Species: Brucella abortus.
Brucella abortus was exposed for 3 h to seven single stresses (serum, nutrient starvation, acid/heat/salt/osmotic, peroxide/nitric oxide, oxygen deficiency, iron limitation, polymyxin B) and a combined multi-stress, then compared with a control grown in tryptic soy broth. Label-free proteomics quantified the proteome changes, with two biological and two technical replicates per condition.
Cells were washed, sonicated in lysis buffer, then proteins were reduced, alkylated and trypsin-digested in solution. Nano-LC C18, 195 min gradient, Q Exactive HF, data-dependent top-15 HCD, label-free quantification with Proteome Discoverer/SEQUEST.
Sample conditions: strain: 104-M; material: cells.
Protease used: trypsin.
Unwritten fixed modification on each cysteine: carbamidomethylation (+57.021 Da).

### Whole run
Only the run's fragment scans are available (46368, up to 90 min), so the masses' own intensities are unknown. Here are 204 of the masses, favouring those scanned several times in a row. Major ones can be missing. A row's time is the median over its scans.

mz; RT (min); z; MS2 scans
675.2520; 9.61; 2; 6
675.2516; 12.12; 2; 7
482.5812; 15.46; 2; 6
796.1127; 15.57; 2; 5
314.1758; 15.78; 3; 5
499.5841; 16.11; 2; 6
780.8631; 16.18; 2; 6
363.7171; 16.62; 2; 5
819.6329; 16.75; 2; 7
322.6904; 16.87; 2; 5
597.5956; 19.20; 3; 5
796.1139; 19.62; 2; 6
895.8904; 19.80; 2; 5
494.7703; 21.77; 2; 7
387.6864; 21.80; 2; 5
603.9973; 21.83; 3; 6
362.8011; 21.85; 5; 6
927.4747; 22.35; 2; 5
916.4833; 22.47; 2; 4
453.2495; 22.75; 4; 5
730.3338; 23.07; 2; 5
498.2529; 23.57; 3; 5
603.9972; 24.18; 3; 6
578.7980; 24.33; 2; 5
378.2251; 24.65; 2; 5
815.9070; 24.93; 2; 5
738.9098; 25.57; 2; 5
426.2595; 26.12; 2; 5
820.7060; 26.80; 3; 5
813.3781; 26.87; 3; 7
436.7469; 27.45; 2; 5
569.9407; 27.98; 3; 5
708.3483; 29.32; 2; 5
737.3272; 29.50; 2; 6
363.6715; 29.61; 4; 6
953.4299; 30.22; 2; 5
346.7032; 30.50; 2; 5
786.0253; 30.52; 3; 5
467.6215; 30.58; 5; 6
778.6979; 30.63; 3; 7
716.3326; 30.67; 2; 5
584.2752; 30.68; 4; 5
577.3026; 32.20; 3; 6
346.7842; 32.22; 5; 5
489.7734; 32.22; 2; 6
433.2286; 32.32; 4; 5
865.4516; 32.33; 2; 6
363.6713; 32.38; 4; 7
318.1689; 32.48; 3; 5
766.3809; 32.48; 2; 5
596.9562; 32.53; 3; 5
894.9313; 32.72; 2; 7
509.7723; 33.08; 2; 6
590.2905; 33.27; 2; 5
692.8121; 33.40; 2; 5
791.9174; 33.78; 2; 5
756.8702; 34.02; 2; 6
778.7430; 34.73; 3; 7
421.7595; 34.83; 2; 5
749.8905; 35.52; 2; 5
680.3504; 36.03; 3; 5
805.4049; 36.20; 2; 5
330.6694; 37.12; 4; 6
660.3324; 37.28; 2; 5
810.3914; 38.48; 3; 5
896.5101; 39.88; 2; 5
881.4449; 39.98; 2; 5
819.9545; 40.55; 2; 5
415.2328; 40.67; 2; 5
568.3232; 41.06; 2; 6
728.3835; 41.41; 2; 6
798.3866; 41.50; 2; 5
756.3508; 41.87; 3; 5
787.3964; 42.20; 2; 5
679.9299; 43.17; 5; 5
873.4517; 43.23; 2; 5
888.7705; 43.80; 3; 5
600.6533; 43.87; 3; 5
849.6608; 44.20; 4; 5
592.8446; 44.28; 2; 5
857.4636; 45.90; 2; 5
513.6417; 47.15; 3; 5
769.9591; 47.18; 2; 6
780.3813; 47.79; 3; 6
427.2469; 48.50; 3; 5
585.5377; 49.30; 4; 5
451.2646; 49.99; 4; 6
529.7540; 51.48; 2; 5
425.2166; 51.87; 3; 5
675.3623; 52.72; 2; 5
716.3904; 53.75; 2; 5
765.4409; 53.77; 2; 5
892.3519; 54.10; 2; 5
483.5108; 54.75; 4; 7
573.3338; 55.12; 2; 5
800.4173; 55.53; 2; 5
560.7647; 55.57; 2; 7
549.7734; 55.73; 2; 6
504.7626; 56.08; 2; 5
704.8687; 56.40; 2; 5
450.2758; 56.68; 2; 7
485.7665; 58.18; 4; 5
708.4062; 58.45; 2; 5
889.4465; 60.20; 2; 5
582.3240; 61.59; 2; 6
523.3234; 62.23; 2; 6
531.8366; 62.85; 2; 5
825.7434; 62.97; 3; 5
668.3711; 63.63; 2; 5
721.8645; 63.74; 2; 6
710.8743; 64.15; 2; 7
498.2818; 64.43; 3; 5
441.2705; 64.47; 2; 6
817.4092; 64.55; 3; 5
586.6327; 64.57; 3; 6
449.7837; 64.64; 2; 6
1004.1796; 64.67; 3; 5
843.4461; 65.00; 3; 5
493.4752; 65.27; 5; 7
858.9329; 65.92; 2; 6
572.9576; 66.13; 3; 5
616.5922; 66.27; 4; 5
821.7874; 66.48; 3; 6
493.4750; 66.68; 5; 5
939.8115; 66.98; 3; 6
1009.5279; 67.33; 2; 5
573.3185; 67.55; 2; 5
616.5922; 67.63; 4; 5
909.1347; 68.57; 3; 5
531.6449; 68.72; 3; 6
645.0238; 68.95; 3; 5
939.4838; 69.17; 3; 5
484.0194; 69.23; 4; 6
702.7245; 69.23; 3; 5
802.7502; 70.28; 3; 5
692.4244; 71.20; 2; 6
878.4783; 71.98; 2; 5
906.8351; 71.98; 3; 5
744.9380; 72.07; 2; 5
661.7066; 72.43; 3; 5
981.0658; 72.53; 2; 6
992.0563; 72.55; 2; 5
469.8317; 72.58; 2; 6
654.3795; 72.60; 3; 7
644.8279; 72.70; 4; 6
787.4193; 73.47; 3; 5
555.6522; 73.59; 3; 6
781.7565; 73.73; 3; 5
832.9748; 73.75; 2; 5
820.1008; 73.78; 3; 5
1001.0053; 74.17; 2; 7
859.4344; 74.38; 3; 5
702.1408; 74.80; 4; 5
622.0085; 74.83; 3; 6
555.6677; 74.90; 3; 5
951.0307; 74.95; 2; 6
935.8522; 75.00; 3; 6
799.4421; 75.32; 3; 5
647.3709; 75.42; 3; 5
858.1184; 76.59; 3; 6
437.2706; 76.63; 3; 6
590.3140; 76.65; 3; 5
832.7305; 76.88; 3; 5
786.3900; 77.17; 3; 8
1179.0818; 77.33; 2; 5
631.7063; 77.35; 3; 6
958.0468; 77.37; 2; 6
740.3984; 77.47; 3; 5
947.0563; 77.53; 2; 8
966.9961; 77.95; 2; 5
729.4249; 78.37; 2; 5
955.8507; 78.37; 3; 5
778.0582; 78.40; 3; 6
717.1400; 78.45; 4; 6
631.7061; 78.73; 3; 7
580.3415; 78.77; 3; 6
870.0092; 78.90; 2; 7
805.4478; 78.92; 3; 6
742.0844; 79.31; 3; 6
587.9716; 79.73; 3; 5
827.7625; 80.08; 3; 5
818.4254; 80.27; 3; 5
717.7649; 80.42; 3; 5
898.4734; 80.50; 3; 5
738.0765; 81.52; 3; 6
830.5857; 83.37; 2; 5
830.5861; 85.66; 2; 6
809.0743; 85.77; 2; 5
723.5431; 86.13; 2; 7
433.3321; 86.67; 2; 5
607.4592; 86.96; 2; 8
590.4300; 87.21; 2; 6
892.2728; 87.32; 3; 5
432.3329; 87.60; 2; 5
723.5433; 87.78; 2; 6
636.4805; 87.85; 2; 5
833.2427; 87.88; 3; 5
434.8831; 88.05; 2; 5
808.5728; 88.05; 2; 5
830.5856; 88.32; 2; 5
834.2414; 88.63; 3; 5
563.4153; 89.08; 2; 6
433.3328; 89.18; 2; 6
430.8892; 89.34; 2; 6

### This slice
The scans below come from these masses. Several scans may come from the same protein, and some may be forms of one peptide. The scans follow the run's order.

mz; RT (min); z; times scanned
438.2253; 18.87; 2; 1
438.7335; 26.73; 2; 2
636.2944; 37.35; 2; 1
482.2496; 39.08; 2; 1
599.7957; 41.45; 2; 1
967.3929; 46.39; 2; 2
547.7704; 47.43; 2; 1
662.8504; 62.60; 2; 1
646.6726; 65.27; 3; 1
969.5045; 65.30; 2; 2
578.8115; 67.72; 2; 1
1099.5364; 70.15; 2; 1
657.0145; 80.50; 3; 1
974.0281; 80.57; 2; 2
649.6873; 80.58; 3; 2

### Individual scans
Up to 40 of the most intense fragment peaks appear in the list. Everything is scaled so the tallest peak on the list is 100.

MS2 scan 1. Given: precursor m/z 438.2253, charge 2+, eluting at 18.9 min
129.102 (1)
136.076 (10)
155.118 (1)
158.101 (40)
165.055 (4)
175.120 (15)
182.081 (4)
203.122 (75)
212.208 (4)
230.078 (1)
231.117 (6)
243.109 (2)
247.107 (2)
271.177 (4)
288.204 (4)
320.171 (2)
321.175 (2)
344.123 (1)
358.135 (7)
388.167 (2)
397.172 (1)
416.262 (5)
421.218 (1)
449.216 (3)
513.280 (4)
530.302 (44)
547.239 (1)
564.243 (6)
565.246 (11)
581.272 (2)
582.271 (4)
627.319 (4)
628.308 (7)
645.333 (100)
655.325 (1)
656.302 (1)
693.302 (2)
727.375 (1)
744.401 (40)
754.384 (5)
What each peak is: 175.120 = y1, 203.122 = a2, 230.078 = internal DN, 231.117 = b2, 243.109 = internal NQ, 271.177 = y2-NH3, 288.204 = y2, 358.135 = internal DNQ, 416.262 = y3, 513.280 = y4-NH3, 530.302 = y4, 627.319 = y5-H2O, 628.308 = y5-NH3, 645.333 = y5, 727.375 = y6-NH3, 744.401 = y6
Assignment: MVDNQIR
P(correct): 0.99
Protein: Protein-L-isoaspartate O-methyltransferase (BruAb1_0953, Q57DG9)

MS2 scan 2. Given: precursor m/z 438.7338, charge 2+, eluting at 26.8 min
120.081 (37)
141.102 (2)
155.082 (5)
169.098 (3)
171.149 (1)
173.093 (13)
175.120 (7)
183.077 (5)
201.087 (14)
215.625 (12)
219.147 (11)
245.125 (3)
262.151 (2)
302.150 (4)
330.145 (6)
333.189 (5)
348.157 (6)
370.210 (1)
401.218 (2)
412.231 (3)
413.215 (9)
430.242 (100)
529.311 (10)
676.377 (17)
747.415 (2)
What each peak is: 120.081 = immonium F, 141.102 = internal PA-CO, 169.098 = internal PA, 173.093 = a2, 175.120 = y1, 183.077 = b2-H2O, 201.087 = b2, 215.625 = y4++, 245.125 = y2-NH3, 262.151 = y2, 330.145 = b3-H2O, 333.189 = y3, 348.157 = b3, 412.231 = y4-H2O, 413.215 = y4-NH3, 430.242 = y4, 529.311 = y5, 676.377 = y6, 747.415 = y7
Assignment: EAFVPASR
P(correct): 0.99
Protein: Protein-L-isoaspartate O-methyltransferase (BruAb1_0953, Q57DG9)

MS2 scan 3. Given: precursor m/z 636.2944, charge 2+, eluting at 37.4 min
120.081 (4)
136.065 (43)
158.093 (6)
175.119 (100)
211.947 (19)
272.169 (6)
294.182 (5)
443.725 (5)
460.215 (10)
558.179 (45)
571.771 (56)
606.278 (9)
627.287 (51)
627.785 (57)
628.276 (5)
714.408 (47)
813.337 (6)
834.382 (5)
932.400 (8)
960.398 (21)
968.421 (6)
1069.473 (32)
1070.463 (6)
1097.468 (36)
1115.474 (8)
What each peak is: none made
Assignment: no reliable match

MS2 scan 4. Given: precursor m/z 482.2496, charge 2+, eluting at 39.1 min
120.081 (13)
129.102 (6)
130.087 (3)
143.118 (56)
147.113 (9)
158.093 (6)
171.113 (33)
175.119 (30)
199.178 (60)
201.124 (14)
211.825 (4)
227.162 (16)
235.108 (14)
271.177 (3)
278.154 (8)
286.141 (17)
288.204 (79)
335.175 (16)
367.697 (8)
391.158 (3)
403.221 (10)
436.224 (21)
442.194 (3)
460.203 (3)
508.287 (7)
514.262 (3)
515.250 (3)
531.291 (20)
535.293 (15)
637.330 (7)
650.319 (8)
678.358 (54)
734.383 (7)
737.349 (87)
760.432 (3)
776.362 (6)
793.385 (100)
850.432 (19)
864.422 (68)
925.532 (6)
What each peak is: 120.081 = immonium F, 143.118 = a2, 158.093 = y1-NH3, 171.113 = b2, 175.119 = y1, 271.177 = y2-NH3, 286.141 = b3, 288.204 = y2, 514.262 = y4-NH3, 531.291 = y4, 678.358 = y5, 776.362 = y6-NH3, 793.385 = y6, 864.422 = y7
Assignment: VADFQDLR
P(correct): 0.99
Protein: Protein-L-isoaspartate O-methyltransferase (BruAb1_0953, Q57DG9)

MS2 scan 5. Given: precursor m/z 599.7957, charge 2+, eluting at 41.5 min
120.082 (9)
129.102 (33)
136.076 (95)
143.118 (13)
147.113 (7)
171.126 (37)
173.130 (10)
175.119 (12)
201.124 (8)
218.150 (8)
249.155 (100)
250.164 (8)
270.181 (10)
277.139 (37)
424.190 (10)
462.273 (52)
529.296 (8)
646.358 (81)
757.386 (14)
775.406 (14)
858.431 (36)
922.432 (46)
What each peak is: 120.082 = immonium F, 129.102 = y1-H2O, 136.076 = immonium Y, 147.113 = y1, 201.124 = y2-NH3, 218.150 = y2, 424.190 = b3, 462.273 = y4, 646.358 = y6, 757.386 = y7-H2O, 775.406 = y7, 922.432 = y8
Assignment: YIM(ox)EPSPFAK
P(correct): 0.99
Protein: Protein-L-isoaspartate O-methyltransferase (BruAb1_0953, Q57DG9)

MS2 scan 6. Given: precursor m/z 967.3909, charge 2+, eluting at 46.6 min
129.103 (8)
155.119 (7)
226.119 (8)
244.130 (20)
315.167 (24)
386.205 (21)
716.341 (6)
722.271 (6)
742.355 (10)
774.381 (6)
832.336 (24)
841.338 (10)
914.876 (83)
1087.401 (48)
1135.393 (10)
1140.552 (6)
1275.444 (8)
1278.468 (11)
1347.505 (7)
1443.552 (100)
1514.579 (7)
What each peak is: none made
Assignment: no peptide assigned

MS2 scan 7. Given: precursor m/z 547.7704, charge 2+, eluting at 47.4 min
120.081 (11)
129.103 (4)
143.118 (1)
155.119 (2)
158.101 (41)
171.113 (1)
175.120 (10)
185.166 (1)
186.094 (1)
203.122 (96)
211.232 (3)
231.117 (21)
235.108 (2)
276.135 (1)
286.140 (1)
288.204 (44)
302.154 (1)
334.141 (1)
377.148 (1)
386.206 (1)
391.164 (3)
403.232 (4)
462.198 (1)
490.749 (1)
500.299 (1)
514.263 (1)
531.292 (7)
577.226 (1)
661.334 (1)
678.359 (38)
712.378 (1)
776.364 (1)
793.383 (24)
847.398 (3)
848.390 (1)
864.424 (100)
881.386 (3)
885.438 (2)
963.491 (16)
Compared with scan 4, the neutral mass is about 131.04 Da heavier. Shared peaks include scan 4's y1, y2, y4, y5, y6 and y7. Moved by the same mass: that scan's b2 to 302.154 (b3 here).
What each peak is: 120.081 = immonium F, 143.118 = internal VA-CO, 171.113 = internal VA, 175.120 = y1, 203.122 = a2, 231.117 = b2, 276.135 = internal FQ, 286.140 = internal VAD, 288.204 = y2, 302.154 = b3, 334.141 = internal ADF, 386.206 = y3-NH3, 391.164 = internal DFQ, 403.232 = y3, 462.198 = internal ADFQ, 514.263 = y4-NH3, 531.292 = y4, 661.334 = y5-NH3, 678.359 = y5, 776.364 = y6-NH3, 793.383 = y6, 847.398 = y7-NH3, 864.424 = y7, 963.491 = y8
Assignment: MVADFQDLR
P(correct): 0.99
Protein: Protein-L-isoaspartate O-methyltransferase (BruAb1_0953, Q57DG9)

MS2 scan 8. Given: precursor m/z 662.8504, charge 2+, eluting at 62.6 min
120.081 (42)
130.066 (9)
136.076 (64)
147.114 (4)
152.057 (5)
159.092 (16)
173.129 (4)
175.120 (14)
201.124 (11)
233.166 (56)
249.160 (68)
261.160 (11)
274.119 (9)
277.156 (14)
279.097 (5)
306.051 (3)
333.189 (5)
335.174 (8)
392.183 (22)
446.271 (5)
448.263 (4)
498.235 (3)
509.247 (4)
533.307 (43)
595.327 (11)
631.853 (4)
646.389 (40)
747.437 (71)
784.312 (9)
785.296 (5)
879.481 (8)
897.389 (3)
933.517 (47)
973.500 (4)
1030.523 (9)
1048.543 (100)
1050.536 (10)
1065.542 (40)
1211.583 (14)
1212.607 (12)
What each peak is: 136.076 = immonium Y, 159.092 = immonium W, 173.129 = internal IS-CO, 175.120 = y1, 201.124 = internal IS, 249.160 = a2, 277.156 = b2, 279.097 = internal YD, 333.189 = y3, 392.183 = b3, 446.271 = y4, 533.307 = y5, 646.389 = y6, 747.437 = y7, 933.517 = y8, 1048.543 = y9
Assignment: LYDWTISLASR
P(correct): 0.99
Protein: Hypothetical membrane protein (BruAb1_1629, Q57BN5)
Another precursor seems to contribute: FIGENGIFIGMK [z=2] - 147.114 = y1, 261.160 = b2, 335.174 = y3, 448.263 = y4, 595.327 = y5, 879.481 = y8, 1065.542 = y10

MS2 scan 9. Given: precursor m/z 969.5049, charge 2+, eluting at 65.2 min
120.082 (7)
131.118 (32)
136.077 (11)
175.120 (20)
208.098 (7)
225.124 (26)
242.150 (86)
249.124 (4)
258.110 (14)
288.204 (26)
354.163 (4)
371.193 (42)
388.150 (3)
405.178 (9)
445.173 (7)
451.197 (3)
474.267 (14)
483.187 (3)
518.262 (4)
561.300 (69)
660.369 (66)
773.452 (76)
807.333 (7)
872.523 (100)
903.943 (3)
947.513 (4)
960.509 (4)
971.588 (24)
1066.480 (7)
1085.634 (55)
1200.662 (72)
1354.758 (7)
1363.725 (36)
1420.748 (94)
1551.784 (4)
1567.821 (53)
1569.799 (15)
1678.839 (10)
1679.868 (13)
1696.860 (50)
What each peak is: 120.082 = immonium F, 136.077 = immonium Y, 175.120 = y1, 225.124 = b2-NH3, 242.150 = b2, 258.110 = internal QE, 288.204 = y2, 354.163 = b3-NH3, 371.193 = b3, 405.178 = internal QEF, 474.267 = y4, 483.187 = internal FGYD, 518.262 = b4, 561.300 = y5, 660.369 = y6, 773.452 = y7, 872.523 = y8, 971.588 = y9, 1066.480 = b9, 1085.634 = y10, 1200.662 = y11, 1363.725 = y12, 1420.748 = y13, 1567.821 = y14, 1678.839 = y15-H2O, 1696.860 = y15
Assignment: LQEFGYDNVVIVSGELR
P(correct): 0.99
Protein: Protein-L-isoaspartate O-methyltransferase (BruAb1_0953, Q57DG9)

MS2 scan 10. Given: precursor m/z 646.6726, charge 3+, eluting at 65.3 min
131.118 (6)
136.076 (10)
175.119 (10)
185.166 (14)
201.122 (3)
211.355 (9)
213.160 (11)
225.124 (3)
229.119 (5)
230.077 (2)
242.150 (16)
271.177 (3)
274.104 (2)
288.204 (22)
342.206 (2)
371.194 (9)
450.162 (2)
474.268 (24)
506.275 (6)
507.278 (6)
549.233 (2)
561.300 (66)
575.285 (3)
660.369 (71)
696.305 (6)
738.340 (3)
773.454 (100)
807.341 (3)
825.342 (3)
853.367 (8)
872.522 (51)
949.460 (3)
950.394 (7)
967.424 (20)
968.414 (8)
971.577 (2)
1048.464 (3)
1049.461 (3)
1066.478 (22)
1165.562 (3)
The same neutral mass as scan 9, at another charge and at about the same time. Shared peaks include that scan's b9, y1, y2, y4, y5, y6, y7 and y8.
What each peak is: 136.076 = immonium Y, 175.119 = y1, 185.166 = internal VI-CO, 213.160 = internal VI, 225.124 = b2-NH3, 230.077 = internal DN, 242.150 = b2, 271.177 = y2-NH3, 274.104 = internal SGE, 288.204 = y2, 371.194 = b3, 450.162 = internal GYDN, 474.268 = y4, 561.300 = y5, 575.285 = b5, 660.369 = y6, 773.454 = y7, 853.367 = b7, 872.522 = y8, 950.394 = b8-NH3, 967.424 = b8, 1049.461 = b9-NH3, 1066.478 = b9, 1165.562 = b10
Assignment: LQEFGYDNVVIVSGELR
P(correct): 0.99
Protein: Protein-L-isoaspartate O-methyltransferase (BruAb1_0953, Q57DG9)

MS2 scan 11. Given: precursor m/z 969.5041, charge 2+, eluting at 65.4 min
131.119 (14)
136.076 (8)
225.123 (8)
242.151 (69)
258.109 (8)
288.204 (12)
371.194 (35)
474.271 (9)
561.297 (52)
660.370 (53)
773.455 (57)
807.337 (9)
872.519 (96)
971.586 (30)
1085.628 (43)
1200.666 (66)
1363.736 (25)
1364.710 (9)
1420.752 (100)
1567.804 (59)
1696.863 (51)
Same precursor as scan 9 and at about the same time. Shared peaks include scan 9's y8, y9, y10, y11, y12, y13, y14 and y15.
What each peak is: 136.076 = immonium Y, 225.123 = b2-NH3, 242.151 = b2, 258.109 = internal QE, 288.204 = y2, 371.194 = b3, 474.271 = y4, 561.297 = y5, 660.370 = y6, 773.455 = y7, 872.519 = y8, 971.586 = y9, 1085.628 = y10, 1200.666 = y11, 1363.736 = y12, 1420.752 = y13, 1567.804 = y14, 1696.863 = y15
Assignment: LQEFGYDNVVIVSGELR
P(correct): 0.99
Protein: Protein-L-isoaspartate O-methyltransferase (BruAb1_0953, Q57DG9)

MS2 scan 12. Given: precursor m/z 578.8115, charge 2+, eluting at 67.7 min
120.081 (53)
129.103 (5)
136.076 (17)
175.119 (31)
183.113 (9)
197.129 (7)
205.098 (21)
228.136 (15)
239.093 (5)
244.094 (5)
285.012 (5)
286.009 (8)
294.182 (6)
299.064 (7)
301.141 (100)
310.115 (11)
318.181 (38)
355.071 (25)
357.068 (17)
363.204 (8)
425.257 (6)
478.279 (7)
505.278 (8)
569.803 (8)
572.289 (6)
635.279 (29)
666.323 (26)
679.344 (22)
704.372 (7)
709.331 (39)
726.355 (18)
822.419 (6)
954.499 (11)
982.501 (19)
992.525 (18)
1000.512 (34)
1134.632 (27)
What each peak is: none made
Assignment: no confident match

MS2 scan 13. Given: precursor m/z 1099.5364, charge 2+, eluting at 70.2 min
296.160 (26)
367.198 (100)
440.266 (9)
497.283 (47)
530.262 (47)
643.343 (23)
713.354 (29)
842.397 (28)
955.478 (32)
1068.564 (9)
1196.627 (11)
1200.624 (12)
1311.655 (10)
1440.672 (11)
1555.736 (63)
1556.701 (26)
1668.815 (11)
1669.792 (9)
What each peak is: 296.160 = b3, 367.198 = b4, 440.266 = y4, 497.283 = y5, 530.262 = b5, 643.343 = b6, 713.354 = y7, 842.397 = y8, 955.478 = y9, 1068.564 = y10, 1196.627 = y11, 1311.655 = y12, 1440.672 = y13, 1555.736 = y14, 1668.815 = y15
Assignment: (pyro)-QALAYIDEDQLLESEGPAPR
P(correct): 0.99
Protein: Protein-L-isoaspartate O-methyltransferase (BruAb1_0953, Q57DG9)

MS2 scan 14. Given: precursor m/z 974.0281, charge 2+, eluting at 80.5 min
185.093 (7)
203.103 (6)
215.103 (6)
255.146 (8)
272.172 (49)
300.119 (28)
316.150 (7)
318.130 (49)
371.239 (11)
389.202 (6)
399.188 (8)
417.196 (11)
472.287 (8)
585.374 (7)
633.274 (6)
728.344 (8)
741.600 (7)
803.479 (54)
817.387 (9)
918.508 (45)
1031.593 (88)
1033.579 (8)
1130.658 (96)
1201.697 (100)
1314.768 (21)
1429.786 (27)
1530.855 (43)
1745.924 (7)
What each peak is: 185.093 = b2-H2O, 203.103 = b2, 215.103 = internal DV, 255.146 = y2-NH3, 272.172 = y2, 300.119 = b3-H2O, 316.150 = internal TDV, 318.130 = b3, 371.239 = y3, 389.202 = a4, 399.188 = b4-H2O, 417.196 = b4, 472.287 = y4, 585.374 = y5, 633.274 = b6, 728.344 = b7-H2O, 803.479 = y7, 817.387 = b8, 918.508 = y8, 1031.593 = y9, 1130.658 = y10, 1201.697 = y11, 1314.768 = y12, 1429.786 = y13, 1530.855 = y14
Assignment: TTDVTDLAVIDAFLTVPR
P(correct): 0.99
Protein: Protein-L-isoaspartate O-methyltransferase (BruAb1_0953, Q57DG9)

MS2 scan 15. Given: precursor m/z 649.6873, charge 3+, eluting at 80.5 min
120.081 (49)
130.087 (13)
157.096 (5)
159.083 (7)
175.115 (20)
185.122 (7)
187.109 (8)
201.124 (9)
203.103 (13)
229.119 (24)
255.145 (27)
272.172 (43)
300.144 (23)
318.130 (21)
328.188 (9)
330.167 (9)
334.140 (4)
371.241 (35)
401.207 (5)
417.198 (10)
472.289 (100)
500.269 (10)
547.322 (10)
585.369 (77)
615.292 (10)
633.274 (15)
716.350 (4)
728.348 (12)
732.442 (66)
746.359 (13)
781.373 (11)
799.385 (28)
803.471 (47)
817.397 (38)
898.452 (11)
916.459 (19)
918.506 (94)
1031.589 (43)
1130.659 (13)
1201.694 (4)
The same neutral mass as scan 14, at another charge and at about the same time. Recurring here: that scan's y3, y4, y5, y7, y8, y9, y10 and y11.
What each peak is: 120.081 = immonium F, 201.124 = internal VT, 203.103 = b2, 229.119 = internal DL, 255.145 = y2-NH3, 272.172 = y2, 318.130 = b3, 328.188 = internal VID, 330.167 = internal TDL, 334.140 = internal DAF, 371.241 = y3, 401.207 = internal TDLA, 417.198 = b4, 472.289 = y4, 585.369 = y5, 633.274 = b6, 728.348 = b7-H2O, 732.442 = y6, 746.359 = b7, 799.385 = b8-H2O, 803.471 = y7, 817.397 = b8, 898.452 = b9-H2O, 916.459 = b9, 918.506 = y8, 1031.589 = y9, 1130.659 = y10, 1201.694 = y11
Assignment: TTDVTDLAVIDAFLTVPR
P(correct): 0.99
Protein: Protein-L-isoaspartate O-methyltransferase (BruAb1_0953, Q57DG9)

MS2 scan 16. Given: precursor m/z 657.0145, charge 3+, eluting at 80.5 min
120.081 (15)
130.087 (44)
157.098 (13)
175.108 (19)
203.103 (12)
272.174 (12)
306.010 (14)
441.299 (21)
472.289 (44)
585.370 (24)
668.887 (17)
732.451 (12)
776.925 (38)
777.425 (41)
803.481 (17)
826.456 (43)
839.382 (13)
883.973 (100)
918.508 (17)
Relative to scan 14, this peptide measures about 21.98 Da heavier. Shared peaks include scan 14's b2, y2, y4, y5, y7 and y8. Shifted by that mass: that scan's b8 to 839.382.
What each peak is: 120.081 = immonium F, 175.108 = a2, 203.103 = b2, 272.174 = y2, 472.289 = y4, 585.370 = y5, 732.451 = y6, 776.925 = y14++, 777.425 = y14++ iso1, 803.481 = y7, 826.456 = y15++, 839.382 = b8, 883.973 = y16++, 918.508 = y8
Assignment: TTDVTDLAVIDAFLTVPR with a sodium ion in place of a proton (+21.982 Da); the site is not settled
P(correct): 0.90
Protein: Protein-L-isoaspartate O-methyltransferase (BruAb1_0953, Q57DG9)

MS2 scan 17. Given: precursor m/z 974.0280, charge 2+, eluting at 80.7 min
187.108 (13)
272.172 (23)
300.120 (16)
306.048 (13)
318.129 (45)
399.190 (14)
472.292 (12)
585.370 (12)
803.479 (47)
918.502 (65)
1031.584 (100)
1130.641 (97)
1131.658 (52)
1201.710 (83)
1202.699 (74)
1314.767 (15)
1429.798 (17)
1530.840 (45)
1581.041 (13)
Same precursor as scan 14 and at about the same time. The peaks in common include that scan's y7, y8, y9, y10, y11, y12, y13 and y14.
What each peak is: 272.172 = y2, 300.120 = b3-H2O, 318.129 = b3, 399.190 = b4-H2O, 472.292 = y4, 585.370 = y5, 803.479 = y7, 918.502 = y8, 1031.584 = y9, 1130.641 = y10, 1201.710 = y11, 1314.767 = y12, 1429.798 = y13, 1530.840 = y14
Assignment: TTDVTDLAVIDAFLTVPR
P(correct): 0.99
Protein: Protein-L-isoaspartate O-methyltransferase (BruAb1_0953, Q57DG9)

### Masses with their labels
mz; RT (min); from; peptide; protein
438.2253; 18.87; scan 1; MVDNQIR; Protein-L-isoaspartate O-methyltransferase (Q57DG9)
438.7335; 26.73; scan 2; EAFVPASR; Protein-L-isoaspartate O-methyltransferase (Q57DG9)
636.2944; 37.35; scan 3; unassigned; -
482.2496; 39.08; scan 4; VADFQDLR; Protein-L-isoaspartate O-methyltransferase (Q57DG9)
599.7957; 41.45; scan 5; YIM(ox)EPSPFAK; Protein-L-isoaspartate O-methyltransferase (Q57DG9)
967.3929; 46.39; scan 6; unassigned; -
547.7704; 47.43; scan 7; MVADFQDLR; Protein-L-isoaspartate O-methyltransferase (Q57DG9)
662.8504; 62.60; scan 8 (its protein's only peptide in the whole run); LYDWTISLASR; Hypothetical membrane protein (Q57BN5) (rests on one peptide)
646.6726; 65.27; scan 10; LQEFGYDNVVIVSGELR; Protein-L-isoaspartate O-methyltransferase (Q57DG9)
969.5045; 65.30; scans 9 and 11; LQEFGYDNVVIVSGELR; Protein-L-isoaspartate O-methyltransferase (Q57DG9)
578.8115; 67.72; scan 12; unassigned; -
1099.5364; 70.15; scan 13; (pyro)-QALAYIDEDQLLESEGPAPR; Protein-L-isoaspartate O-methyltransferase (Q57DG9)
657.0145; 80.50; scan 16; TTDVTDLAVIDAFLTVPR plus a sodium ion in place of a proton (+21.982 Da), site not determined; Protein-L-isoaspartate O-methyltransferase (Q57DG9)
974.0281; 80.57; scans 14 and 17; TTDVTDLAVIDAFLTVPR; Protein-L-isoaspartate O-methyltransferase (Q57DG9)
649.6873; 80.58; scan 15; TTDVTDLAVIDAFLTVPR; Protein-L-isoaspartate O-methyltransferase (Q57DG9)

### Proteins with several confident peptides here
- Scans 1, 2, 4, 5, 7, 9, 10, 11, 13, 14, 15, 16 and 17: 8 peptides of Protein-L-isoaspartate O-methyltransferase (BruAb1_0953, Q57DG9). These scans cover residues 1-9, 12-74 and 125-141 of its 222 residues.